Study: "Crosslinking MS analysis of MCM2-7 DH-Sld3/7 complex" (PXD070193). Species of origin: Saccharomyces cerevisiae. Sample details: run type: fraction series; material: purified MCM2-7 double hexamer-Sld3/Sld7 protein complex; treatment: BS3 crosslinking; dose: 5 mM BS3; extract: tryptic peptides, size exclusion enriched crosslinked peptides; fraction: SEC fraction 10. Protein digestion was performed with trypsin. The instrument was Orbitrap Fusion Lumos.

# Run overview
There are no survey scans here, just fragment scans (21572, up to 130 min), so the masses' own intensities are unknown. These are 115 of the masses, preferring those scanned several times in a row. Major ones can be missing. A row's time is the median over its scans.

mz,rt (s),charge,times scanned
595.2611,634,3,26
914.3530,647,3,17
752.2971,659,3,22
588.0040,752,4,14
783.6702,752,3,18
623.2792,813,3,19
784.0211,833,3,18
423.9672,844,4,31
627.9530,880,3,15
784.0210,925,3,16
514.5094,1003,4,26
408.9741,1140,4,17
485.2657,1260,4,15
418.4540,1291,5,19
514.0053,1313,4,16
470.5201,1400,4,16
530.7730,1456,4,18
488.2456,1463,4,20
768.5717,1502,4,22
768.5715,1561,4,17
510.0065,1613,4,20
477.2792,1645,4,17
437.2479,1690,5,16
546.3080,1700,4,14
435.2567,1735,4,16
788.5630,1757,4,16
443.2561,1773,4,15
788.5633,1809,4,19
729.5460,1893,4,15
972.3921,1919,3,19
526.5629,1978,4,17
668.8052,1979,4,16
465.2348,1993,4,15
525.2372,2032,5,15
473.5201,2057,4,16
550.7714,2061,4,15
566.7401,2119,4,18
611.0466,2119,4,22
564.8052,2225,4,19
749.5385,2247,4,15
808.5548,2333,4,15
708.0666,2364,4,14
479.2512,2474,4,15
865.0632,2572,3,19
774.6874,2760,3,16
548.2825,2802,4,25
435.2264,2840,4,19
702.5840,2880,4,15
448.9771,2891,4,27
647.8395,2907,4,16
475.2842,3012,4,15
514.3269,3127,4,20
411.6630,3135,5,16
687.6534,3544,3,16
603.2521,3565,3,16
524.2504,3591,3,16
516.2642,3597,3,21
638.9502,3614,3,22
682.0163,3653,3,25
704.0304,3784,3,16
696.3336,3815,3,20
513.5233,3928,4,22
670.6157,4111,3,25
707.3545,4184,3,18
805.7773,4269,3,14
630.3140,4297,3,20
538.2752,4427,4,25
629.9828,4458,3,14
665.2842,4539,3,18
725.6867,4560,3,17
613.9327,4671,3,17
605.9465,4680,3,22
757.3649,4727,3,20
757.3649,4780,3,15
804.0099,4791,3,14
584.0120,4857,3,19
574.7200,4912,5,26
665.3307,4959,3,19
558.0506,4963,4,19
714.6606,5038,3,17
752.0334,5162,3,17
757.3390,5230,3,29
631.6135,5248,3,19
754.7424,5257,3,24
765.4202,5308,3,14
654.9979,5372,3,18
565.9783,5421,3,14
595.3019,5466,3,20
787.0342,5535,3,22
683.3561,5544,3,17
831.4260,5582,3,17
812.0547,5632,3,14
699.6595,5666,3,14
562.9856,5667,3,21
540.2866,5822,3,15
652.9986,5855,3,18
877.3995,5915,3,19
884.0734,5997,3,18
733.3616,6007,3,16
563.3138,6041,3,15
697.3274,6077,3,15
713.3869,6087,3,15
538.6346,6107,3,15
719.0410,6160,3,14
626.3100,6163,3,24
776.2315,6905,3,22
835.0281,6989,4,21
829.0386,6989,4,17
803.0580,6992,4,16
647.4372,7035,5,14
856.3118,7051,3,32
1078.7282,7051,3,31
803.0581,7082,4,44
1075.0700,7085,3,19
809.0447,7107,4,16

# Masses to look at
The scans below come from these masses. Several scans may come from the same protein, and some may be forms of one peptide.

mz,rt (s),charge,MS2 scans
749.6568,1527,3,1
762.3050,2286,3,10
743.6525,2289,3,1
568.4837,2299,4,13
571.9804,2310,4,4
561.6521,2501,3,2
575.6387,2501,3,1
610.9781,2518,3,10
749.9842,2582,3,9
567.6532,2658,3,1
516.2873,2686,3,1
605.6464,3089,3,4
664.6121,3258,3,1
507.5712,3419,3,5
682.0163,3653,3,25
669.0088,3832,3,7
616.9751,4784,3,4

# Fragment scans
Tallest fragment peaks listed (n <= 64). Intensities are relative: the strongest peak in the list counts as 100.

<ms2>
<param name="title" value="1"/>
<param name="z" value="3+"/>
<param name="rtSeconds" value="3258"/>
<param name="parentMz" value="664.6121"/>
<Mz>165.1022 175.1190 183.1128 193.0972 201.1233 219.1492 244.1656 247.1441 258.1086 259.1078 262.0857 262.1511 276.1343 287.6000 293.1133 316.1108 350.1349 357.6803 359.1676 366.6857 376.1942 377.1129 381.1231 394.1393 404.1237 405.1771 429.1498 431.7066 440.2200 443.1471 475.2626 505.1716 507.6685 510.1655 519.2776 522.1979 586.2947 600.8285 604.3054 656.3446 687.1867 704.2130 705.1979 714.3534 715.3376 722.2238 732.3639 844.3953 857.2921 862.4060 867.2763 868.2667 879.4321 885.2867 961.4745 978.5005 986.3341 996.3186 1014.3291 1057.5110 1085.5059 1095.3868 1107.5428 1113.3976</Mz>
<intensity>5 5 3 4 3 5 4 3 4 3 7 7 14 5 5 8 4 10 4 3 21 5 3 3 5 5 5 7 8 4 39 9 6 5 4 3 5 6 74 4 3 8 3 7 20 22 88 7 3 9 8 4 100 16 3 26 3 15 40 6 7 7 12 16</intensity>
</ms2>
Call: TC[+57.0215]DQC[+57.0215]GYEVFQEVNSR 0.99
Peaks accounted for: y1 +R = 175.1190, y2 +S = 262.1511, y3 +N = 376.1942, y4 +V = 475.2626, y5 +E = 604.3054, y6 +Q = 732.3639, y6^2+ = 366.6857, y7 +F = 879.4321, y7^2+ = 440.2200, y8 +V = 978.5005, y9 +E = 1107.5428, b2 +TC[+57.0215] = 262.0857, b3 +D = 377.1129, b4 +Q = 505.1716, b6 +C[+57.0215]G = 722.2238, b7 +Y = 885.2867, b8 +E = 1014.3291, b9 +V = 1113.3976, y3-NH3 = 359.1676, y5-H2O = 586.2947, y6-H2O = 714.3534, y6-NH3 = 715.3376, y6-H2O^2+ = 357.6803, y7-NH3 = 862.4060, y7-NH3^2+ = 431.7066, y8-NH3 = 961.4745, b6-H2O = 704.2130, b6-NH3 = 705.1979, b7-H2O = 867.2763, b7-NH3 = 868.2667, b8-H2O = 996.3186, b9-H2O = 1095.3868, a7 = 857.2921, a8 = 986.3341, internal VF-CO = 219.1492, internal VF = 247.1441, internal QE = 258.1086, internal FQ = 276.1343, internal YE = 293.1133, internal GYE = 350.1349, internal C[+57.0215]GY = 381.1231, internal C[+57.0215]DQ = 404.1237, internal FQE = 405.1771, internal C[+57.0215]GYE = 510.1655

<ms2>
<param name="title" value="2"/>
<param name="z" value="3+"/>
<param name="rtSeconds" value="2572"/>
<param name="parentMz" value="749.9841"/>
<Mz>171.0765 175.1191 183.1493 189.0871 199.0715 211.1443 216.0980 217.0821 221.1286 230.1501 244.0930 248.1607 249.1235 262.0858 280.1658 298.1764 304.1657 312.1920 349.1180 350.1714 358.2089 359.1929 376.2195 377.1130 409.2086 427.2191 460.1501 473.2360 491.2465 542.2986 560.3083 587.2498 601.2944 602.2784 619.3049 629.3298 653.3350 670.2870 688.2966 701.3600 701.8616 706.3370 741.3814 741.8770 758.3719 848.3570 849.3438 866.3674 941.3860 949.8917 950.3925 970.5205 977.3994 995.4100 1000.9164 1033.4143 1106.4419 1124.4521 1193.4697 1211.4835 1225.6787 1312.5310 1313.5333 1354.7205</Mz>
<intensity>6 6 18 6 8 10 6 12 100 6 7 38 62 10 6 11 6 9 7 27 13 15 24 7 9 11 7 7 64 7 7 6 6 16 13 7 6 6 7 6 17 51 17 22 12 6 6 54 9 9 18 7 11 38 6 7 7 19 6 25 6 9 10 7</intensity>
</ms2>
Call: TFTPLSEC[+57.0215]TSEEC[+57.0215]SQN[+0.9840]QTK 0.98
Peaks accounted for: y2 +TK = 248.1607, y3 +Q = 376.2195, y4 +N[+0.9840] = 491.2465, y5 +Q = 619.3049, y6 +S = 706.3370, y7 +C[+57.0215] = 866.3674, y8 +E = 995.4100, y9 +E = 1124.4521, y10 +S = 1211.4835, y11 +T = 1312.5310, y16^2+ = 949.8917, b2 +TF = 249.1235, b3 +T = 350.1714, b5 +PL = 560.3083, y2-H2O = 230.1501, y3-H2O = 358.2089, y3-NH3 = 359.1929, y4-H2O = 473.2360, y5-H2O = 601.2944, y5-NH3 = 602.2784, y7-H2O = 848.3570, y7-NH3 = 849.3438, y8-H2O = 977.3994, y9-H2O = 1106.4419, y10-H2O = 1193.4697, y16-NH3^2+ = 941.3860, b5-H2O = 542.2986, b6-H2O = 629.3298, b7-H2O = 758.3719, a2 = 221.1286, internal TS-H2O = 171.0765, internal PL-CO = 183.1493, internal TS = 189.0871, internal SE-H2O = 199.0715, internal PL = 211.1443, internal SQ = 216.0980, internal SE = 217.0821, internal QN[+0.9840] = 244.0930, internal C[+57.0215]T = 262.0858, internal PLS-H2O = 280.1658, internal PLS = 298.1764, internal TPL = 312.1920, internal C[+57.0215]TS = 349.1180, internal SEC[+57.0215] = 377.1130, internal PLSE = 427.2191, internal PLSEC[+57.0215] = 587.2498, internal PLSEC[+57.0215]T = 688.2966, y16^2+ isotope = 950.3925, y11 isotope = 1313.5333

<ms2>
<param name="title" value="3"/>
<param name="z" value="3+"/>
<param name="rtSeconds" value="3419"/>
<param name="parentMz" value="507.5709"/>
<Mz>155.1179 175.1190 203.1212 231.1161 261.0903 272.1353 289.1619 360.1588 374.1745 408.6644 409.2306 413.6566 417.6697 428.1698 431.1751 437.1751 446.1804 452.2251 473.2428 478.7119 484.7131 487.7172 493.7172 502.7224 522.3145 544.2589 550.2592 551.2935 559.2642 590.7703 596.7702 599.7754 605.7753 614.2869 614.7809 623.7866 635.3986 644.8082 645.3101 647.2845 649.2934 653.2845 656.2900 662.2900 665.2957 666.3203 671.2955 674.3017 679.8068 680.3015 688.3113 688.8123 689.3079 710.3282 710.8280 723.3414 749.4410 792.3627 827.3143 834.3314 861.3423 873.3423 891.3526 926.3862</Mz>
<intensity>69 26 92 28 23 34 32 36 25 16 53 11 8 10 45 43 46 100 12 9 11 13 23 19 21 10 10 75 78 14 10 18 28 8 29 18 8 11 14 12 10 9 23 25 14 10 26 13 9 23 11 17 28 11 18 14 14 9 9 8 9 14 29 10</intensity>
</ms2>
Call: no confident match

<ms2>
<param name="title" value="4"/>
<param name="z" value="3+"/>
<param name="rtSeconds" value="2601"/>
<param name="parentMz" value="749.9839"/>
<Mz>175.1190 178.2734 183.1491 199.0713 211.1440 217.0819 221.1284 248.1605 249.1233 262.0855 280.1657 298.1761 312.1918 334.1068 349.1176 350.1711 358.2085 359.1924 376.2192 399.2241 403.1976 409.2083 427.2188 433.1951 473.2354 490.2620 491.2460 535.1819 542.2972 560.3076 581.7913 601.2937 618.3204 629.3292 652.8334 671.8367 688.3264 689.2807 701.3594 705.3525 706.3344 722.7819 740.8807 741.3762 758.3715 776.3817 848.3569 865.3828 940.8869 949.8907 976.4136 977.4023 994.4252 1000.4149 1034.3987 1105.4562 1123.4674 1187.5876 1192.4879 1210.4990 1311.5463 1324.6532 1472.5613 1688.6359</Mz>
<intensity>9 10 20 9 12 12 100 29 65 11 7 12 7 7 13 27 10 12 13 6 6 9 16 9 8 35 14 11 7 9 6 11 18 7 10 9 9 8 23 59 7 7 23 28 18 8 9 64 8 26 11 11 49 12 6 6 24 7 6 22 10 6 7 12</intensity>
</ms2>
Call: unidentified

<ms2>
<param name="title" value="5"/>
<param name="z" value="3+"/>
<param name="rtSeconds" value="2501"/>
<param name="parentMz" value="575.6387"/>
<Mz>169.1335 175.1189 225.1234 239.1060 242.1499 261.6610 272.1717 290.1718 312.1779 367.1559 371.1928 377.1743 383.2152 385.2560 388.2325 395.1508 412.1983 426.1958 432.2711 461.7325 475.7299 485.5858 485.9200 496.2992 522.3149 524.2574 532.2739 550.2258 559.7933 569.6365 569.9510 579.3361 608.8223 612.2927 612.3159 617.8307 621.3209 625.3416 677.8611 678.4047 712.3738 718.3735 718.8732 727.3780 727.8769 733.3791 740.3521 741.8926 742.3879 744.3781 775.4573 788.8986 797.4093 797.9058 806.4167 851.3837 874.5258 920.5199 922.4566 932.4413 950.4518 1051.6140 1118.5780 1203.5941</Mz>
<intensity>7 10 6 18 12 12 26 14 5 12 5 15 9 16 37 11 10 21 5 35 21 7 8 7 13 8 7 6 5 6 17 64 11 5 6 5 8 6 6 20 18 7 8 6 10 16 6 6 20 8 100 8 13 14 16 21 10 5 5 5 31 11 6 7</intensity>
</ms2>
Call: no reliable match

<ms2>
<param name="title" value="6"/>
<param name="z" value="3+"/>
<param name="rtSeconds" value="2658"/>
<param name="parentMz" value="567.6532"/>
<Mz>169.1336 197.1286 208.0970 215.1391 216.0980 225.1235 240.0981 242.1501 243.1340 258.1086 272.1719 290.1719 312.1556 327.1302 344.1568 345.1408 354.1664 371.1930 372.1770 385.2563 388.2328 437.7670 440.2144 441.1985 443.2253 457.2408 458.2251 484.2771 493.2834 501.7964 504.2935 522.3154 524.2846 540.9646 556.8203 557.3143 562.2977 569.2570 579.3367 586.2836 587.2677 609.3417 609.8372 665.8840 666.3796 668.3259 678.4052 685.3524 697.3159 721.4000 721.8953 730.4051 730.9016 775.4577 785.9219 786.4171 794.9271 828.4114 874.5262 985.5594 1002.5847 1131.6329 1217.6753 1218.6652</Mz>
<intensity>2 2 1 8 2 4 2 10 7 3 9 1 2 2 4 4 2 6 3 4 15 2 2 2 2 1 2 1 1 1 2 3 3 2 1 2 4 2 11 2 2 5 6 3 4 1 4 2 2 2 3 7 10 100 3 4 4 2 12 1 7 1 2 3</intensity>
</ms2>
Call: IQELSQQVPVGHIPR 0.99
Peaks accounted for: y2 +PR = 272.1719, y3 +I = 385.2563, y4 +H = 522.3154, y5 +G = 579.3367, y5^2+ = 290.1719, y6 +V = 678.4052, y7 +P = 775.4577, y7^2+ = 388.2328, y8 +V = 874.5262, y8^2+ = 437.7670, y9 +Q = 1002.5847, y9^2+ = 501.7964, y11 +SQ = 1217.6753, y11^2+ = 609.3417, y12^2+ +L = 665.8840, y13^2+ +E = 730.4051, b2 +IQ = 242.1501, b3 +E = 371.1930, b4 +L = 484.2771, y9-NH3 = 985.5594, y9-NH3^2+ = 493.2834, y10-NH3^2+ = 557.3143, y13-H2O^2+ = 721.4000, y13-NH3^2+ = 721.8953, y14-NH3^2+ = 785.9219, b2-NH3 = 225.1235, b3-NH3 = 354.1664, internal VP-CO = 169.1336, internal VP = 197.1286, internal EL-CO = 215.1391, internal SQ = 216.0980, internal QE-H2O = 240.0981, internal EL = 243.1340, internal QE = 258.1086, internal SQQ = 344.1568, internal SQQV = 443.2253, internal LSQQ = 457.2408, internal QELS = 458.2251, internal PVGHI = 504.2935, y12^2+ isotope = 666.3796, y13^2+ isotope = 730.9016, y14-NH3^2+ isotope = 786.4171

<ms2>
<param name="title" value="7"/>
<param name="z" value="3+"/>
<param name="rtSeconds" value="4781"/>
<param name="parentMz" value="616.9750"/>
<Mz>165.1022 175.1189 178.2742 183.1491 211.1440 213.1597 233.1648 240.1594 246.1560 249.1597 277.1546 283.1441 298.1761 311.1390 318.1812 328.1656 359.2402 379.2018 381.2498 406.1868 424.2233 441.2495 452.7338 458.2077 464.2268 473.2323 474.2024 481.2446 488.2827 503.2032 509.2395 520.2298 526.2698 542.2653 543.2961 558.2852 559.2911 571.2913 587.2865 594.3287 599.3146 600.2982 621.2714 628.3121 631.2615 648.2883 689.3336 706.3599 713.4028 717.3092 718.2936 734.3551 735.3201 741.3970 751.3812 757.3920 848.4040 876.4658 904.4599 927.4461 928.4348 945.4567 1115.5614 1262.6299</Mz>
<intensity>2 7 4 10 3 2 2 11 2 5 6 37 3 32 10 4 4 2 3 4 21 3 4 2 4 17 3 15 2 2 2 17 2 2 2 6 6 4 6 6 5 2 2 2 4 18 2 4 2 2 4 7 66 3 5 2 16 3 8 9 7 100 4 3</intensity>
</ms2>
Call: YFLYFK[+42.0106]PLSQNC[+57.0215]AR 0.90
Peaks accounted for: y1 +R = 175.1189, y2 +A = 246.1560, y3 +C[+57.0215] = 406.1868, y4 +N = 520.2298, y5 +Q = 648.2883, y6 +S = 735.3201, y7 +L = 848.4040, y8 +P = 945.4567, y8^2+ = 473.2323, y9 +K[+42.0106] = 1115.5614, y9^2+ = 558.2852, y10 +F = 1262.6299, b2 +YF = 311.1390, b3 +L = 424.2233, b4 +Y = 587.2865, b5 +F = 734.3551, b6 +K[+42.0106] = 904.4599, b6^2+ = 452.7338, y4-NH3 = 503.2032, y5-NH3 = 631.2615, y6-H2O = 717.3092, y6-NH3 = 718.2936, y8-H2O = 927.4461, y8-NH3 = 928.4348, y8-H2O^2+ = 464.2268, a2 = 283.1441, a4 = 559.2911, a5 = 706.3599, a6 = 876.4658, internal PL-CO = 183.1491, internal PL = 211.1440, internal LY-CO = 249.1597, internal LY = 277.1546, internal PLS = 298.1761, internal FK[+42.0106] = 318.1812, internal K[+42.0106]PL = 381.2498, internal YFK[+42.0106] = 481.2446, internal FLYF = 571.2913, internal LYFK[+42.0106] = 594.3287

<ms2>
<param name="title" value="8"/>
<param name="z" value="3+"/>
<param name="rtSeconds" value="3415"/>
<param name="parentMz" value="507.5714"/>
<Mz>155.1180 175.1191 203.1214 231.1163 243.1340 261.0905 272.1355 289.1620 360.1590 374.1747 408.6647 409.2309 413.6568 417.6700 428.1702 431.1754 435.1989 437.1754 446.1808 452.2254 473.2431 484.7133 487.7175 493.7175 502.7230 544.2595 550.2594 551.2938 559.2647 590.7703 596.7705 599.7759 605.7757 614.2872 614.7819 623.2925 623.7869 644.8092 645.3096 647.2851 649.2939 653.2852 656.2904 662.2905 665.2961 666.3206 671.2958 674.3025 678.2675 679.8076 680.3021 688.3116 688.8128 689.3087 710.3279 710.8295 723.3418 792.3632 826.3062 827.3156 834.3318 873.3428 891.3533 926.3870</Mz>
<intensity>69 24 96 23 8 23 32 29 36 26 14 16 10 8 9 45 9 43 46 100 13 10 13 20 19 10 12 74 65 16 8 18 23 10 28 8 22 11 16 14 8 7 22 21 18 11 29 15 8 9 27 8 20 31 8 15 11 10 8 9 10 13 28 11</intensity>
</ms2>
Call: no reliable match

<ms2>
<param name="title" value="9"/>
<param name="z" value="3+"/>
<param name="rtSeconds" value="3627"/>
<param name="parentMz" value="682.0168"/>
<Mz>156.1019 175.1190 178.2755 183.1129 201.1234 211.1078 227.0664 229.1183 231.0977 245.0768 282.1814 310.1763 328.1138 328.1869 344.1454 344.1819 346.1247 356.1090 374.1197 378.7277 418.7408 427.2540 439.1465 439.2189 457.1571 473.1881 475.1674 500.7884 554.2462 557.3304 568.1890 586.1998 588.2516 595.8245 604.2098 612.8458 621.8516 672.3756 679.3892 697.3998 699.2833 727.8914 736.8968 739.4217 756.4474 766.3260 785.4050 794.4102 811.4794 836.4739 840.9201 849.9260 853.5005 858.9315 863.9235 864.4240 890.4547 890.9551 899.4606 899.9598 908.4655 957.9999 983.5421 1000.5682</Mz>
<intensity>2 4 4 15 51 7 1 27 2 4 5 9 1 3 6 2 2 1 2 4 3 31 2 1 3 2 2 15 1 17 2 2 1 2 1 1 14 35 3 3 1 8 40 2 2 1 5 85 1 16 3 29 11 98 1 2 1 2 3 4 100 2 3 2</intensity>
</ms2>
Call: EVVEDETELFPPNLTRR 0.99
Peaks accounted for: y1 +R = 175.1190, y6 = 756.4474, y6^2+ = 378.7277, y7 +P = 853.5005, y7^2+ = 427.2540, y8 +F = 1000.5682, y8^2+ = 500.7884, y9^2+ +L = 557.3304, y10^2+ +E = 621.8516, y11^2+ +T = 672.3756, y12^2+ +E = 736.8968, y13^2+ +D = 794.4102, y14^2+ +E = 858.9315, y15^2+ +V = 908.4655, y16^2+ +V = 957.9999, b2 +EV = 229.1183, b3 +V = 328.1869, y6-NH3 = 739.4217, y7-NH3 = 836.4739, y7-NH3^2+ = 418.7408, y8-NH3 = 983.5421, y10-H2O^2+ = 612.8458, y12-H2O^2+ = 727.8914, y13-H2O^2+ = 785.4050, y14-H2O^2+ = 849.9260, y15-H2O^2+ = 899.4606, y15-NH3^2+ = 899.9598, b2-H2O = 211.1078, b3-H2O = 310.1763, b4-H2O = 439.2189, b5-H2O = 554.2462, a2 = 201.1234, internal ED-H2O = 227.0664, internal ET = 231.0977, internal ED = 245.0768, internal DET-H2O = 328.1138, internal VED = 344.1454, internal TEL = 344.1819, internal DET = 346.1247, internal EDE-H2O = 356.1090, internal EDE = 374.1197, internal VEDE = 473.1881, internal EDET = 475.1674, internal PPNLTR = 679.3892

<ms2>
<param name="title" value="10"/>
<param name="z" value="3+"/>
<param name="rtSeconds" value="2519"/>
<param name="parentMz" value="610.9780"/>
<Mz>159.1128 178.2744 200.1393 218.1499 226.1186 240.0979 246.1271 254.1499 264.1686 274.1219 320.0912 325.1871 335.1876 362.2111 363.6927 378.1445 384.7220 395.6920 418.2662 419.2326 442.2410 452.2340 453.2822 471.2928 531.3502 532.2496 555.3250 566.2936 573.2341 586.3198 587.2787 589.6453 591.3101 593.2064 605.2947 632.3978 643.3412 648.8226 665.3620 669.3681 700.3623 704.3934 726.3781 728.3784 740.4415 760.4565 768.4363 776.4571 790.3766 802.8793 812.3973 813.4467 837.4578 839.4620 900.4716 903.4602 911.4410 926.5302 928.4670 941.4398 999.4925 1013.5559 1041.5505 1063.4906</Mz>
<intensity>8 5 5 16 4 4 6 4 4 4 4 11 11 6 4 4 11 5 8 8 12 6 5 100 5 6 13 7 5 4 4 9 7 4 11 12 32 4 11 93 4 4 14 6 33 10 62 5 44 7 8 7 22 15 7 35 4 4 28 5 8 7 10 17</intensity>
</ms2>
Call: IRGDINVC[+57.0215]LM[+15.9949]GDPGVAK 0.99
Peaks accounted for: y2 +AK = 218.1499, y3^2+ +V = 159.1128, y5 +PG = 471.2928, y6 +D = 586.3198, y7 +G = 643.3412, y8 +M[+15.9949] = 790.3766, y8^2+ = 395.6920, y9 +L = 903.4602, y9^2+ = 452.2340, y10 +C[+57.0215] = 1063.4906, y10^2+ = 532.2496, b4 = 442.2410, b5 +I = 555.3250, b6 +N = 669.3681, b6^2+ = 335.1876, b7 +V = 768.4363, b7^2+ = 384.7220, b8 +C[+57.0215] = 928.4670, b9 +L = 1041.5505, y2-H2O = 200.1393, y8-CH4SO = 726.3781, y8-CH4SO^2+ = 363.6927, y9-CH4SO = 839.4620, y10-CH4SO = 999.4925, b8-NH3 = 911.4410, a7 = 740.4415, a8 = 900.4716, a9 = 1013.5559, precursor-CH4SO^3+ = 589.6453, internal C[+57.0215]L-CO = 246.1271, internal PGV = 254.1499, internal C[+57.0215]L = 274.1219, internal M[+15.9949]GD = 320.0912, internal PGVA = 325.1871

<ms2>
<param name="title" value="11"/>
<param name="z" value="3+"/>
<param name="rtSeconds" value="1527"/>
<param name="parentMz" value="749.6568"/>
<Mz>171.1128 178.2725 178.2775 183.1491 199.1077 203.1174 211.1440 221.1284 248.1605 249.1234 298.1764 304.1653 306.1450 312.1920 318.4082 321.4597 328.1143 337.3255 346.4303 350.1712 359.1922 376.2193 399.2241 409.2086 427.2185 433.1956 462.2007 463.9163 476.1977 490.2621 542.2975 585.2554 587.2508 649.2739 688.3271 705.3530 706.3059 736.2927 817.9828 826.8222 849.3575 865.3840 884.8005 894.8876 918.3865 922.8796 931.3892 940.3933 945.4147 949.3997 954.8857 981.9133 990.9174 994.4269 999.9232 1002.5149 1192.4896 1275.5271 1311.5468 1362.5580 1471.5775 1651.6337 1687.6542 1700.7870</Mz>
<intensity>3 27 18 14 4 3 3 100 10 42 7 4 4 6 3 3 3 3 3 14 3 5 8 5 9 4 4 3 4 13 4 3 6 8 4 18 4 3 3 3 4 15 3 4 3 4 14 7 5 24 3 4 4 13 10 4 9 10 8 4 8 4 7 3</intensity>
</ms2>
Against scan 2, this peptide measures about 0.98 Da lighter. Shared peaks include that scan's b2, b3, y2 and y3. Shifted by that mass: scan 2's y4 to 490.2621, y6 to 705.3530, y7 to 865.3840, y8 to 994.4269, y11 to 1311.5468.
Call: TFTPLSEC[+57.0215]TSEEC[+57.0215]SQNQTK 0.99
Peaks accounted for: y2 +TK = 248.1605, y3 +Q = 376.2193, y4 +N = 490.2621, y6 +SQ = 705.3530, y7 +C[+57.0215] = 865.3840, y7^2+ = 433.1956, y8 +E = 994.4269, y11 +TSE = 1311.5468, y12 +C[+57.0215] = 1471.5775, y12^2+ = 736.2927, y14 +SE = 1687.6542, y16^2+ +PL = 949.3997, y17^2+ +T = 999.9232, b2 +TF = 249.1234, b3 +T = 350.1712, y3-NH3 = 359.1922, y6-NH3 = 688.3271, y10-H2O = 1192.4896, y16-H2O^2+ = 940.3933, y17-H2O^2+ = 990.9174, b5-H2O = 542.2975, a2 = 221.1284, internal TP-CO = 171.1128, internal PL-CO = 183.1491, internal TP = 199.1077, internal PL = 211.1440, internal PLS = 298.1764, internal TPL = 312.1920, internal TPLS = 399.2241, internal PLSE = 427.2185, internal PLSEC[+57.0215] = 587.2508

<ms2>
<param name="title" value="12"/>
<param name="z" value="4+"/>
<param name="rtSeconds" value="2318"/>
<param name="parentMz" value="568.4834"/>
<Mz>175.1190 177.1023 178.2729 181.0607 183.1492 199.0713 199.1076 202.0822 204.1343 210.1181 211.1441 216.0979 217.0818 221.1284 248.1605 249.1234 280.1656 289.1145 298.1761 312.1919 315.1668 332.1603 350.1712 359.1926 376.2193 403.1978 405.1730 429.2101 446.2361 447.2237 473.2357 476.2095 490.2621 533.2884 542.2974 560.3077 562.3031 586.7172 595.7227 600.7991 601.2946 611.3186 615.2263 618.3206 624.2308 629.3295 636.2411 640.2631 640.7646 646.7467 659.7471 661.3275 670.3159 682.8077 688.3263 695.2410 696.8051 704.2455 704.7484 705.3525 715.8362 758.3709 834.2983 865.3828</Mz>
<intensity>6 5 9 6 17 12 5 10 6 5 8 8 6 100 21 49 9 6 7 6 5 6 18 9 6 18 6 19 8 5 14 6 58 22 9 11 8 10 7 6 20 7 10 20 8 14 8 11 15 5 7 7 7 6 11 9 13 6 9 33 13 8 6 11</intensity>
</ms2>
Compared with scan 11, the neutral mass is about 23.96 Da heavier. The peaks in common include scan 11's b2, b3, y2, y3, y4, y6 and y7.
Call: TFTPLSEC[+57.0215]TSEEC[+57.0215]SQNQTK with an aluminium ion in place of three protons (+23.958 Da) (unlocalised) 0.90
Peaks accounted for: y2 +TK = 248.1605, y3 +Q = 376.2193, y4 +N = 490.2621, y5 +Q = 618.3206, y6 +S = 705.3525, y7 +C[+57.0215] = 865.3828, b2 +TF = 249.1234, b3 +T = 350.1712, b4 +P = 447.2237, b5 +L = 560.3077, y3-NH3 = 359.1926, y4-NH3 = 473.2357, y5-NH3 = 601.2946, y6-NH3 = 688.3263, y11-NH3^2+ = 659.7471, b3-H2O = 332.1603, b4-H2O = 429.2101, b5-H2O = 542.2974, b6-H2O = 629.3295, b7-H2O = 758.3709, a2 = 221.1284, internal PL-CO = 183.1492, internal SE-H2O = 199.0713, internal TP = 199.1076, internal PL = 211.1441, internal SQ = 216.0979, internal SE = 217.0818, internal PLS-H2O = 280.1656, internal PLS = 298.1761, internal TPL = 312.1919

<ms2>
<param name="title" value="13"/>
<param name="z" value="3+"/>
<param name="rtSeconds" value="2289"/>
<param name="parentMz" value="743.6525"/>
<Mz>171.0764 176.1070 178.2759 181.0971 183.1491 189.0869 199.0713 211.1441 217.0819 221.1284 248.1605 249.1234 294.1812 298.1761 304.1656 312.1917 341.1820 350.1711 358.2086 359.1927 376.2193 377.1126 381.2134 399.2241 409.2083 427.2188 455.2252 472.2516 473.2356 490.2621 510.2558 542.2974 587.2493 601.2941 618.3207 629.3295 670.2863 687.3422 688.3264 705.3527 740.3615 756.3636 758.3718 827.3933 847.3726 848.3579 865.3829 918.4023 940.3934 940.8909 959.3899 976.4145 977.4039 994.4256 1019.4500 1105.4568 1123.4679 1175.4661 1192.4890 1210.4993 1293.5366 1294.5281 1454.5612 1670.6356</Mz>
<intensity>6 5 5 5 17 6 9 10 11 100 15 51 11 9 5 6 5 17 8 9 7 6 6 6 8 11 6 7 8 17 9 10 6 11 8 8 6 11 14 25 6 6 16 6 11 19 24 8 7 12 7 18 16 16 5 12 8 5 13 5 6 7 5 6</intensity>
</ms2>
Call: TFTPLS[-18.0106]EC[+57.0215]TSEEC[+57.0215]SQNQTK 0.50; or TFTPLSE[-18.0106]C[+57.0215]TSEEC[+57.0215]SQNQTK 0.25; or TFTPLSEC[+57.0215]TS[-18.0106]EEC[+57.0215]SQNQTK 0.05; or TFTPLSEC[+57.0215]T[-18.0106]SEEC[+57.0215]SQNQTK 0.05; or another sequence or form 0.15
Peaks accounted for under the best match: y2 +TK = 248.1605, y3 +Q = 376.2193, y4 +N = 490.2621, y5 +Q = 618.3207, y6 +S = 705.3527, y7 +C[+57.0215] = 865.3829, y8 +E = 994.4256, y9 +E = 1123.4679, y10 +S = 1210.4993, y16^2+ = 940.3934, b2 +TF = 249.1234, b3 +T = 350.1711, b6 +PLS[-18.0106] = 629.3295, b7 +E = 758.3718, b8 +C[+57.0215] = 918.4023, b9 +T = 1019.4500, y3-H2O = 358.2086, y3-NH3 = 359.1927, y4-H2O = 472.2516, y4-NH3 = 473.2356, y5-NH3 = 601.2941, y6-H2O = 687.3422, y6-NH3 = 688.3264, y7-H2O = 847.3726, y7-NH3 = 848.3579, y8-H2O = 976.4145, y8-NH3 = 977.4039, y9-H2O = 1105.4568, y10-H2O = 1192.4890, y11-H2O = 1293.5366, y11-NH3 = 1294.5281, y12-NH3 = 1454.5612, b5-H2O = 542.2974, b7-H2O = 740.3615, a2 = 221.1284, internal S[-18.0106]E-CO = 171.0764, internal PL-CO = 183.1491, internal TS = 189.0869, internal S[-18.0106]E = 199.0713, internal PL = 211.1441, internal SE = 217.0819, internal TPL-H2O = 294.1812, internal TPL = 312.1917, internal EC[+57.0215]S = 377.1126, internal TPLS[-18.0106] = 381.2134, internal PLS[-18.0106]E = 409.2083, internal PLS[-18.0106]EC[+57.0215]T = 670.2863, y16^2+ isotope = 940.8909

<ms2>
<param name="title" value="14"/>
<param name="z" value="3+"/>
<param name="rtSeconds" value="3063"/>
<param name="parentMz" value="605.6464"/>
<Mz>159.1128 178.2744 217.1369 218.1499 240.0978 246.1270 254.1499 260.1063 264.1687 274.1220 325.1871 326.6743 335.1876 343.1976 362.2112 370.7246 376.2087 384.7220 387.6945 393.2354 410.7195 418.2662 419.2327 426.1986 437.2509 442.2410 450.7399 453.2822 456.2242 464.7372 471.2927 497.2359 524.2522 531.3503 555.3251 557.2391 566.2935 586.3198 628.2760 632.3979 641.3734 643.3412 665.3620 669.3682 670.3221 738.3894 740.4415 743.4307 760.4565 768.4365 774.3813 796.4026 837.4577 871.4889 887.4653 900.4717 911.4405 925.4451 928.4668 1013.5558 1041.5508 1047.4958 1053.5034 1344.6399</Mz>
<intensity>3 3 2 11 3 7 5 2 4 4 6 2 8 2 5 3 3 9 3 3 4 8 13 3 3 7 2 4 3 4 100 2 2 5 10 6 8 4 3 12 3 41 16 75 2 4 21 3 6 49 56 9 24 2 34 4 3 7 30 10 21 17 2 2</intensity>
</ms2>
Compared with scan 10, the neutral mass is about 15.99 Da lighter. Recurring here: scan 10's b7^2+, b8, b9, y2, y3^2+, y5, y6 and y7. Moved by the same mass, divided by the ion's charge: that scan's y8 to 774.3813, y8^2+ to 387.6945, y9 to 887.4653, y10 to 1047.4958, y10^2+ to 524.2522.
Call: IRGDINVC[+57.0215]LMGDPGVAK 0.99
Peaks accounted for: y2 +AK = 218.1499, y3^2+ +V = 159.1128, y5 +PG = 471.2927, y6 +D = 586.3198, y7 +G = 643.3412, y8 +M = 774.3813, y8^2+ = 387.6945, y9 +L = 887.4653, y10 +C[+57.0215] = 1047.4958, y10^2+ = 524.2522, b4 = 442.2410, b5 +I = 555.3251, b6 +N = 669.3682, b6^2+ = 335.1876, b7 +V = 768.4365, b7^2+ = 384.7220, b8 +C[+57.0215] = 928.4668, b8^2+ = 464.7372, b9 +L = 1041.5508, b12 +MGD = 1344.6399, b6-NH3^2+ = 326.6743, b7-NH3^2+ = 376.2087, b8-NH3 = 911.4405, b8-NH3^2+ = 456.2242, a6 = 641.3734, a7 = 740.4415, a8 = 900.4717, a9 = 1013.5558, internal C[+57.0215]L-CO = 246.1270, internal PGV = 254.1499, internal VC[+57.0215] = 260.1063, internal C[+57.0215]L = 274.1220, internal PGVA = 325.1871
Likely co-fragmented peptide: SVLHEVMEQQTISIAK (3+, m/z 604.99): y4 = 418.2662, b4 = 437.2509, y5 = 531.3503, b5 = 566.2935, y6 = 632.3979, b6 = 665.3620, y7 = 760.4565, b7 = 796.4026, b8 = 925.4451, b9 = 1053.5034

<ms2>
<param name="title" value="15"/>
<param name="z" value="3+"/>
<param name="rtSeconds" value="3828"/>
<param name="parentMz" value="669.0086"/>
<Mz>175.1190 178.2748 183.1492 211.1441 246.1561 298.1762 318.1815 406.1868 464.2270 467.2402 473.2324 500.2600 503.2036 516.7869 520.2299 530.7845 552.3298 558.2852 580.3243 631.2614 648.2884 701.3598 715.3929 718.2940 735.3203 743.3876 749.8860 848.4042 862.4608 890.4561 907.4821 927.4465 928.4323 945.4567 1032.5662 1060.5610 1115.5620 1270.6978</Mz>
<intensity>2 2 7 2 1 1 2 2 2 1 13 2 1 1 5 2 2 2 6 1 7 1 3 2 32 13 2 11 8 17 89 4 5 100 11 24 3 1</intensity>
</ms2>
Compared with scan 7, this peptide measures about 156.10 Da heavier. Shared peaks include that scan's y4, y5, y6, y7, y8, y8^2+, y9 and y9^2+. Moved by the same mass: scan 7's b2 to 467.2402 (b3 here), b3 to 580.3243 (b4 here), b4 to 743.3876 (b5 here), b5 to 890.4561 (b6 here), b6 to 1060.5610 (b7 here).
Call: RYFLYFK[+42.0106]PLSQNC[+57.0215]AR 0.90
Peaks accounted for: y1 +R = 175.1190, y2 +A = 246.1561, y3 +C[+57.0215] = 406.1868, y4 +N = 520.2299, y5 +Q = 648.2884, y6 +S = 735.3203, y7 +L = 848.4042, y8 +P = 945.4567, y8^2+ = 473.2324, y9 +K[+42.0106] = 1115.5620, y9^2+ = 558.2852, b3 +RYF = 467.2402, b4 +L = 580.3243, b5 +Y = 743.3876, b6 +F = 890.4561, b7 +K[+42.0106] = 1060.5610, b7^2+ = 530.7845, b9 +PL = 1270.6978, y4-NH3 = 503.2036, y5-NH3 = 631.2614, y6-NH3 = 718.2940, y8-H2O = 927.4465, y8-NH3 = 928.4323, y8-H2O^2+ = 464.2270, a4 = 552.3298, a5 = 715.3929, a6 = 862.4608, a7 = 1032.5662, internal PL-CO = 183.1492, internal PL = 211.1441, internal PLS = 298.1762, internal FK[+42.0106] = 318.1815

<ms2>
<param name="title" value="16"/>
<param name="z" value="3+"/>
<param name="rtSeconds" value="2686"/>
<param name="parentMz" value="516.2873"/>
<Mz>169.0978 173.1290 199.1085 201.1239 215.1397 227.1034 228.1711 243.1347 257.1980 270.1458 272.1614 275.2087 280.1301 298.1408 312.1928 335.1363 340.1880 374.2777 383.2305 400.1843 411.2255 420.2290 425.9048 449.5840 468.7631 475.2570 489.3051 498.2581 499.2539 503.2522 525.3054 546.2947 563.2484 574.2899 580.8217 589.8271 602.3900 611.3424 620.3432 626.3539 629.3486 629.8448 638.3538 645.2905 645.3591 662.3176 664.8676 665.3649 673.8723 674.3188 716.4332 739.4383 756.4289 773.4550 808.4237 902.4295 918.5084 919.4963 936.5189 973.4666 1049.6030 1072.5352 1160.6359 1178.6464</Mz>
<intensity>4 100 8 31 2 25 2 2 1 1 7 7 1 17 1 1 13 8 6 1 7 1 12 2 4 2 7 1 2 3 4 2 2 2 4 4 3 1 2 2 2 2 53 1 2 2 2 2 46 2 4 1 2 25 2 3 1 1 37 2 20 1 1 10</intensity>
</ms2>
Call: SIAPEIYGNLDVKK 0.99
Peaks accounted for: y2 +KK = 275.2087, y3 +V = 374.2777, y4 +D = 489.3051, y5 +L = 602.3900, y6 +N = 716.4332, y7 +G = 773.4550, y8 +Y = 936.5189, y8^2+ = 468.7631, y9 +I = 1049.6030, y9^2+ = 525.3054, y10 +E = 1178.6464, y10^2+ = 589.8271, y11^2+ +P = 638.3538, y11^3+ = 425.9048, y12^2+ +A = 673.8723, y12^3+ = 449.5840, b2 +SI = 201.1239, b3 +A = 272.1614, b5 +PE = 498.2581, b6 +I = 611.3424, y2-H2O = 257.1980, y7-NH3 = 756.4289, y8-H2O = 918.5084, y8-NH3 = 919.4963, y10-H2O = 1160.6359, y10-H2O^2+ = 580.8217, y11-H2O^2+ = 629.3486, y11-NH3^2+ = 629.8448, y12-H2O^2+ = 664.8676, y12-NH3^2+ = 665.3649, a2 = 173.1290, internal AP = 169.0978, internal PE-CO = 199.1085, internal EI-CO = 215.1397, internal PE = 227.1034, internal VK = 228.1711, internal EI = 243.1347, internal APE-H2O = 280.1301, internal APE = 298.1408, internal YGN = 335.1363, internal PEI = 340.1880, internal GNLD = 400.1843, internal IAPE = 411.2255, internal PEIY = 503.2522, internal PEIYGN = 674.3188

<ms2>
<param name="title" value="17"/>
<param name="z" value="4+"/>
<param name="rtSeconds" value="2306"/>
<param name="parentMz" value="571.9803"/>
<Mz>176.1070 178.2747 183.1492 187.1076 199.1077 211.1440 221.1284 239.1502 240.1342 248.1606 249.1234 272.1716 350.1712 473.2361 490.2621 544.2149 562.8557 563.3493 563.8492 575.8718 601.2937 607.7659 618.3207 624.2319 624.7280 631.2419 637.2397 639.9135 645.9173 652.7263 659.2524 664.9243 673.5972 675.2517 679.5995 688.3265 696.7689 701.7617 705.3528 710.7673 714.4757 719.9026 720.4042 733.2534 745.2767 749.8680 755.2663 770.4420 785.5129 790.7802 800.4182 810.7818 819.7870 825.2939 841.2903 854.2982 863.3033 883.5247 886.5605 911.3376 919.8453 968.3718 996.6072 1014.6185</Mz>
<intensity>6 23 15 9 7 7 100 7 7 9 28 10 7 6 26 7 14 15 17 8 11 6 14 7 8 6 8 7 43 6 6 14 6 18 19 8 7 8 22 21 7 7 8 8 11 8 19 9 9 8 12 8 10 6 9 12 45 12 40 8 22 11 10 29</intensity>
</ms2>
Against scan 11, this peptide measures about 37.94 Da heavier. The peaks in common include that scan's b2, b3, y2, y4 and y6. Moved by the same mass, divided by the ion's charge: that scan's y12^2+ to 755.2663, y16^2+ to 968.3718.
Call: TFTPLSEC[+57.0215]TSEEC[+57.0215]SQNQTK with a calcium ion in place of two protons (+37.947 Da) (unlocalised) 0.90
Peaks accounted for: y2 +TK = 248.1606, y4 +NQ = 490.2621, y5 +Q = 618.3207, y6 +S = 705.3528, y10^2+ = 624.7280, y11^2+ +T = 675.2517, y12^2+ +C[+57.0215] = 755.2663, y13^2+ +E = 819.7870, y14^2+ +S = 863.3033, y15^2+ +L = 919.8453, y16^2+ +P = 968.3718, b2 +TF = 249.1234, b3 +T = 350.1712, y4-NH3 = 473.2361, y5-NH3 = 601.2937, y6-NH3 = 688.3265, y13-H2O^2+ = 810.7818, y14-H2O^2+ = 854.2982, y15-NH3^2+ = 911.3376, a2 = 221.1284, internal PL-CO = 183.1492, internal TP = 199.1077, internal PL = 211.1440

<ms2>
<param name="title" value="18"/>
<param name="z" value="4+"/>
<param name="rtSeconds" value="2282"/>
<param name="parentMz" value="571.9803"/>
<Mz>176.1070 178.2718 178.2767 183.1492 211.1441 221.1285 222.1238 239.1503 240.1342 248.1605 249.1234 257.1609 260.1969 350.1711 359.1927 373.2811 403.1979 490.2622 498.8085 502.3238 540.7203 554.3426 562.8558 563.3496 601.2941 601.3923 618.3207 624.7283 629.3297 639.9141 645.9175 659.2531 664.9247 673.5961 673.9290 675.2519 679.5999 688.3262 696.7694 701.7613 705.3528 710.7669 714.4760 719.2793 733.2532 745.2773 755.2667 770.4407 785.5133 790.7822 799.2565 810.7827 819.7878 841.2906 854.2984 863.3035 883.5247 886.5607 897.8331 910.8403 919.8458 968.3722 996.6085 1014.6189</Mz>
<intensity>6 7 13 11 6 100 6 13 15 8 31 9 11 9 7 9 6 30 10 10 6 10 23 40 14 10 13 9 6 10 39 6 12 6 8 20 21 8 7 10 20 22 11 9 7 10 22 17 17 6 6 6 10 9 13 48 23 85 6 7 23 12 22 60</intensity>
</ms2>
Same precursor as scan 17 and at about the same time. Recurring here: scan 17's y6, y10^2+, y11^2+, y12^2+, y13^2+, y14^2+, y15^2+ and y16^2+.
Call: TFTPLSEC[+57.0215]TSEEC[+57.0215]SQNQTK plus a calcium ion in place of two protons (+37.947 Da), site not determined 0.90
Peaks accounted for: y2 +TK = 248.1605, y4 +NQ = 490.2622, y5 +Q = 618.3207, y6 +S = 705.3528, y10^2+ = 624.7283, y11^2+ +T = 675.2519, y12^2+ +C[+57.0215] = 755.2667, y13^2+ +E = 819.7878, y14^2+ +S = 863.3035, y15^2+ +L = 919.8458, y16^2+ +P = 968.3722, b2 +TF = 249.1234, b3 +T = 350.1711, y3-NH3 = 359.1927, y5-NH3 = 601.2941, y6-NH3 = 688.3262, y13-H2O^2+ = 810.7827, y14-H2O^2+ = 854.2984, y15-H2O^2+ = 910.8403, b6-H2O = 629.3297, a2 = 221.1285

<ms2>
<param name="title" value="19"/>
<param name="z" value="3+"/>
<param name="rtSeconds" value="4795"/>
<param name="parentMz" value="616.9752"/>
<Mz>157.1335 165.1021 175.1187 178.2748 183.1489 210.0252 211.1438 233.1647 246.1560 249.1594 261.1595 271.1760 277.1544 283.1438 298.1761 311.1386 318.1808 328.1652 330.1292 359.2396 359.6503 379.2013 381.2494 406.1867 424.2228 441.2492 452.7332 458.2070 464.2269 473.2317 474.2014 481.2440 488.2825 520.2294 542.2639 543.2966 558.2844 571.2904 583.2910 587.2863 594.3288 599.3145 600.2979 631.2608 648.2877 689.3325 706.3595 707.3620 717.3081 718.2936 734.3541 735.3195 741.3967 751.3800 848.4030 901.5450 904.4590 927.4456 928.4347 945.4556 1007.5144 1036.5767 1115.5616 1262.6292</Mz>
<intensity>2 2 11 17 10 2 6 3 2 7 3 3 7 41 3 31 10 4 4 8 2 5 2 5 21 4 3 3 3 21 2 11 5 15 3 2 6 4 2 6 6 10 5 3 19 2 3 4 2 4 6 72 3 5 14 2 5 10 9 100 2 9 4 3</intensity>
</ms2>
Same precursor as scan 7 and at about the same time. Shared peaks include that scan's y5, y6, y7, y8, y8^2+, y9, y9^2+ and y10.
Call: YFLYFK[+42.0106]PLSQNC[+57.0215]AR 0.90
Peaks accounted for: y1 +R = 175.1187, y2 +A = 246.1560, y3 +C[+57.0215] = 406.1867, y4 +N = 520.2294, y5 +Q = 648.2877, y6 +S = 735.3195, y7 +L = 848.4030, y8 +P = 945.4556, y8^2+ = 473.2317, y9 +K[+42.0106] = 1115.5616, y9^2+ = 558.2844, y10 +F = 1262.6292, b2 +YF = 311.1386, b3 +L = 424.2228, b4 +Y = 587.2863, b5 +F = 734.3541, b6 +K[+42.0106] = 904.4590, b6^2+ = 452.7332, y5-NH3 = 631.2608, y6-H2O = 717.3081, y6-NH3 = 718.2936, y6-NH3^2+ = 359.6503, y8-H2O = 927.4456, y8-NH3 = 928.4347, y8-H2O^2+ = 464.2269, a2 = 283.1438, a5 = 706.3595, internal PL-CO = 183.1489, internal PL = 211.1438, internal FL-CO = 233.1647, internal LY-CO = 249.1594, internal FL = 261.1595, internal LY = 277.1544, internal PLS = 298.1761, internal FK[+42.0106] = 318.1808, internal K[+42.0106]PL = 381.2494, internal YFK[+42.0106] = 481.2440, internal FLYF = 571.2904, internal LYFK[+42.0106] = 594.3288

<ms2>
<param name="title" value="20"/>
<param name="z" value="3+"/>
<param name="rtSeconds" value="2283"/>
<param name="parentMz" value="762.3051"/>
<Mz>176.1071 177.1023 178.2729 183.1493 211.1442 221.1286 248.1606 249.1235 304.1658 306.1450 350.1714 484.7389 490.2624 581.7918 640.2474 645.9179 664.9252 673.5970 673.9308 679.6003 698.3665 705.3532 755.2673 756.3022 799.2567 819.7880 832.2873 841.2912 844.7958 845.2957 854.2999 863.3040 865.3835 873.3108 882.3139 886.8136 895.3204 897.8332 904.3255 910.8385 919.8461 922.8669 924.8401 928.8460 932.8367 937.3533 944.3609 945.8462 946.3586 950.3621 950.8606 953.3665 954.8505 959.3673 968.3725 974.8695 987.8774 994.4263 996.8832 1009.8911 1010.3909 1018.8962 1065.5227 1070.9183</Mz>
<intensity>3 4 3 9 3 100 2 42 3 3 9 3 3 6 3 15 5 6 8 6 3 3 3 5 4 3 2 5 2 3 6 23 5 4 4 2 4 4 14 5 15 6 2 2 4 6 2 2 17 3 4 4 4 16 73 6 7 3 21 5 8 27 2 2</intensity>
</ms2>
Same neutral mass as scan 17, at another charge and at about the same time. A modification may sit on another residue here, which would move the fragments between the two sites. The peaks in common include scan 17's y2, y4, y6, y12^2+, y13^2+, y14^2+, y15^2+ and y16^2+.
Call: TFTPLSEC[+57.0215]TSEEC[+57.0215]SQNQTK with a calcium ion in place of two protons (+37.947 Da); the site is not settled 0.90
Peaks accounted for: y2 +TK = 248.1606, y4 +NQ = 490.2624, y6 +SQ = 705.3532, y7 +C[+57.0215] = 865.3835, y8 +E = 994.4263, y12^2+ = 755.2673, y13^2+ +E = 819.7880, y14^2+ +S = 863.3040, y15^2+ +L = 919.8461, y16^2+ +P = 968.3725, y16^3+ = 645.9179, y17^2+ +T = 1018.8962, y17^3+ = 679.6003, b2 +TF = 249.1235, b3 +T = 350.1714, y14-H2O^2+ = 854.2999, y15-H2O^2+ = 910.8385, y16-H2O^2+ = 959.3673, y17-H2O^2+ = 1009.8911, y17-NH3^2+ = 1010.3909, a2 = 221.1286, precursor-H2O^3+ = 756.3022, internal PL-CO = 183.1493, internal PL = 211.1442

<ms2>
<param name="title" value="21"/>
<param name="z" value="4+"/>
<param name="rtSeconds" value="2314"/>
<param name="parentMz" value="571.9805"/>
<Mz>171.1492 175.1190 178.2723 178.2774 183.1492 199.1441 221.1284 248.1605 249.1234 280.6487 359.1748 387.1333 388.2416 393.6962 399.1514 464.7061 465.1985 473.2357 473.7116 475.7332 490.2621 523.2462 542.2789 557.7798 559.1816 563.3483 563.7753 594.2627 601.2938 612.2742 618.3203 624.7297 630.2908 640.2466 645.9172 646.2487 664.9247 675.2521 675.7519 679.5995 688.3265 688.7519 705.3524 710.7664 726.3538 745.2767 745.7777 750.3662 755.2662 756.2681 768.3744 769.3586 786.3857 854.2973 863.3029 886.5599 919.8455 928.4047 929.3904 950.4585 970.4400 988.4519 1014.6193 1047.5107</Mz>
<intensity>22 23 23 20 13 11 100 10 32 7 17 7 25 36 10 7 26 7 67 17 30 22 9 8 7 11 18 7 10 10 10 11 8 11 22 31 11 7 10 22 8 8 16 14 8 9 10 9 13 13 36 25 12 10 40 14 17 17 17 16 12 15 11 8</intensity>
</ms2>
The same neutral mass as scan 20, in a different charge state. Recurring here: scan 20's b2, y2, y4, y6, y12^2+, y14^2+ and y15^2+.
Call: TFTPLSEC[+57.0215]TSEEC[+57.0215]SQNQTK with a calcium ion in place of two protons (+37.947 Da); the site is not settled 0.90
Peaks accounted for: y2 +TK = 248.1605, y4 +NQ = 490.2621, y5 +Q = 618.3203, y6 +S = 705.3524, y10^2+ = 624.7297, y11^2+ +T = 675.2521, y12^2+ +C[+57.0215] = 755.2662, y14^2+ +SE = 863.3029, y15^2+ +L = 919.8455, b2 +TF = 249.1234, y4-NH3 = 473.2357, y5-NH3 = 601.2938, y6-NH3 = 688.3265, y14-H2O^2+ = 854.2973, a2 = 221.1284, y11^2+ isotope = 675.7519

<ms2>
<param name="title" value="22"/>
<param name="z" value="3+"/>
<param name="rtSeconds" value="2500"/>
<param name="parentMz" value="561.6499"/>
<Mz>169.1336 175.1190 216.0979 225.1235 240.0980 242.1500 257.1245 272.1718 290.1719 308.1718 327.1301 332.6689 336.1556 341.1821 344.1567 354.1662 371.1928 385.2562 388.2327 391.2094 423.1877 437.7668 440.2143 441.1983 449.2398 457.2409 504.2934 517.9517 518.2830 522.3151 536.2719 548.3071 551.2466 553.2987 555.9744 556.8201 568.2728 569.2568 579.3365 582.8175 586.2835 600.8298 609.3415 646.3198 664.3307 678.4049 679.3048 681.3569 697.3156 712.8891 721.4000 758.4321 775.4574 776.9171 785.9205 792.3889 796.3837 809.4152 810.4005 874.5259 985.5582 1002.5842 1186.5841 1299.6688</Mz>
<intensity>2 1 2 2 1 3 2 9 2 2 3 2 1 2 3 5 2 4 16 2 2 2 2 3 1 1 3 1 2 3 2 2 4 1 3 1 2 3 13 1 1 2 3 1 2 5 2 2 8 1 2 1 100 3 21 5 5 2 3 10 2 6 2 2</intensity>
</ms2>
Call: IQE[-18.0106]LSQQVPVGHIPR 0.40; or IQELS[-18.0106]QQVPVGHIPR 0.35; or another sequence or form 0.25
Peaks accounted for under the best match: y1 +R = 175.1190, y2 +P = 272.1718, y3 +I = 385.2562, y4 +H = 522.3151, y5 +G = 579.3365, y5^2+ = 290.1719, y6 +V = 678.4049, y7 +P = 775.4574, y7^2+ = 388.2327, y8 +V = 874.5259, y8^2+ = 437.7668, y9 +Q = 1002.5842, y11^2+ +SQ = 609.3415, y13^2+ +E[-18.0106]L = 721.4000, b2 +IQ = 242.1500, b5 +E[-18.0106]LS = 553.2987, b6 +Q = 681.3569, b7 +Q = 809.4152, y7-NH3 = 758.4321, y9-NH3 = 985.5582, y11-NH3^2+ = 600.8298, y13-NH3^2+ = 712.8891, y14-NH3^2+ = 776.9171, b2-NH3 = 225.1235, b3-NH3 = 336.1556, b4-NH3 = 449.2398, b5-NH3 = 536.2719, b6-NH3 = 664.3307, b7-NH3 = 792.3889, precursor-NH3^3+ = 555.9744, internal SQ = 216.0979, internal QE[-18.0106] = 240.0980, internal QQ = 257.1245, internal GHI = 308.1718, internal SQQ = 344.1567, internal PVGH = 391.2094, internal QE[-18.0106]LS = 440.2143, internal LSQQ = 457.2409, internal PVGHI = 504.2934

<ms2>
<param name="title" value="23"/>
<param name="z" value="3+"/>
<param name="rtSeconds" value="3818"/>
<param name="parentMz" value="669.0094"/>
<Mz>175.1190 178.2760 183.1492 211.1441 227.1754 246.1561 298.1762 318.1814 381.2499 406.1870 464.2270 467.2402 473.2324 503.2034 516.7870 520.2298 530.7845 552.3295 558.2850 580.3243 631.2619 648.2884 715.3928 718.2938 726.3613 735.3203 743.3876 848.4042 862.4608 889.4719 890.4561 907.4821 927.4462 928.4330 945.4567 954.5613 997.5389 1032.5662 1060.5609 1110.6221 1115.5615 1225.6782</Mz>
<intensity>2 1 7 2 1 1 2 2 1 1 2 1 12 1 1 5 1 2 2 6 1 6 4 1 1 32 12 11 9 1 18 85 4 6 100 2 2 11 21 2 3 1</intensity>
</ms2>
The same precursor as scan 15 and at about the same time. Shared peaks include scan 15's y4, y5, y6, y7, y8, y8^2+, y9 and y9^2+.
Call: RYFLYFK[+42.0106]PLSQNC[+57.0215]AR 0.90
Peaks accounted for: y1 +R = 175.1190, y2 +A = 246.1561, y3 +C[+57.0215] = 406.1870, y4 +N = 520.2298, y5 +Q = 648.2884, y6 +S = 735.3203, y7 +L = 848.4042, y8 +P = 945.4567, y8^2+ = 473.2324, y9 +K[+42.0106] = 1115.5615, y9^2+ = 558.2850, b3 +RYF = 467.2402, b4 +L = 580.3243, b5 +Y = 743.3876, b6 +F = 890.4561, b7 +K[+42.0106] = 1060.5609, b7^2+ = 530.7845, y4-NH3 = 503.2034, y5-NH3 = 631.2619, y6-NH3 = 718.2938, y8-H2O = 927.4462, y8-NH3 = 928.4330, y8-H2O^2+ = 464.2270, b5-NH3 = 726.3613, a4 = 552.3295, a5 = 715.3928, a6 = 862.4608, a7 = 1032.5662, internal PL-CO = 183.1492, internal PL = 211.1441, internal PLS = 298.1762, internal FK[+42.0106] = 318.1814, internal K[+42.0106]PL = 381.2499

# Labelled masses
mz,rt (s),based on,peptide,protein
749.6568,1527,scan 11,TFTPLSEC[+57.0215]TSEEC[+57.0215]SQNQTK,MCM7
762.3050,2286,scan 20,TFTPLSEC[+57.0215]TSEEC[+57.0215]SQNQTK + a calcium ion in place of two protons (+37.947 Da) (site open),MCM7
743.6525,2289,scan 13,TFTPLS[-18.0106]EC[+57.0215]TSEEC[+57.0215]SQNQTK (site uncertain),MCM7
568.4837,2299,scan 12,TFTPLSEC[+57.0215]TSEEC[+57.0215]SQNQTK + an aluminium ion in place of three protons (+23.958 Da) (site open),MCM7
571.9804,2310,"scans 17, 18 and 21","TFTPLSEC[+57.0215]TSEEC[+57.0215]SQNQTK and a calcium ion in place of two protons (+37.947 Da), position not fixed by the fragments",MCM7
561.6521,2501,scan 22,IQE[-18.0106]LSQQVPVGHIPR (only a guess),"MCM7, if the peptide is right"
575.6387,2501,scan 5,unknown,-
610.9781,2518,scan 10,IRGDINVC[+57.0215]LM[+15.9949]GDPGVAK,MCM7
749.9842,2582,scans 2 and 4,TFTPLSEC[+57.0215]TSEEC[+57.0215]SQN[+0.9840]QTK,MCM7
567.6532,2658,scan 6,IQELSQQVPVGHIPR,MCM7
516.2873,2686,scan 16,SIAPEIYGNLDVKK,MCM7
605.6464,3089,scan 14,IRGDINVC[+57.0215]LMGDPGVAK,MCM7
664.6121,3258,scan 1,TC[+57.0215]DQC[+57.0215]GYEVFQEVNSR,MCM7
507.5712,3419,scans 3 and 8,unknown,-
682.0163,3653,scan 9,EVVEDETELFPPNLTRR,MCM7
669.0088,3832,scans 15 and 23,RYFLYFK[+42.0106]PLSQNC[+57.0215]AR,MCM7
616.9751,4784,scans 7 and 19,YFLYFK[+42.0106]PLSQNC[+57.0215]AR,MCM7

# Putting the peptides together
- Scans 1, 2, 6, 7, 9, 10, 11, 12, 13, 14, 15, 16, 17, 18, 19, 20, 21 and 23: 8 peptides of DNA replication licensing factor MCM7 (MCM7, P38132). These scans cover residues 183-213, 261-295, 315-329, 417-430 and 450-466 of its 845 residues. Scan 22 may belong here too.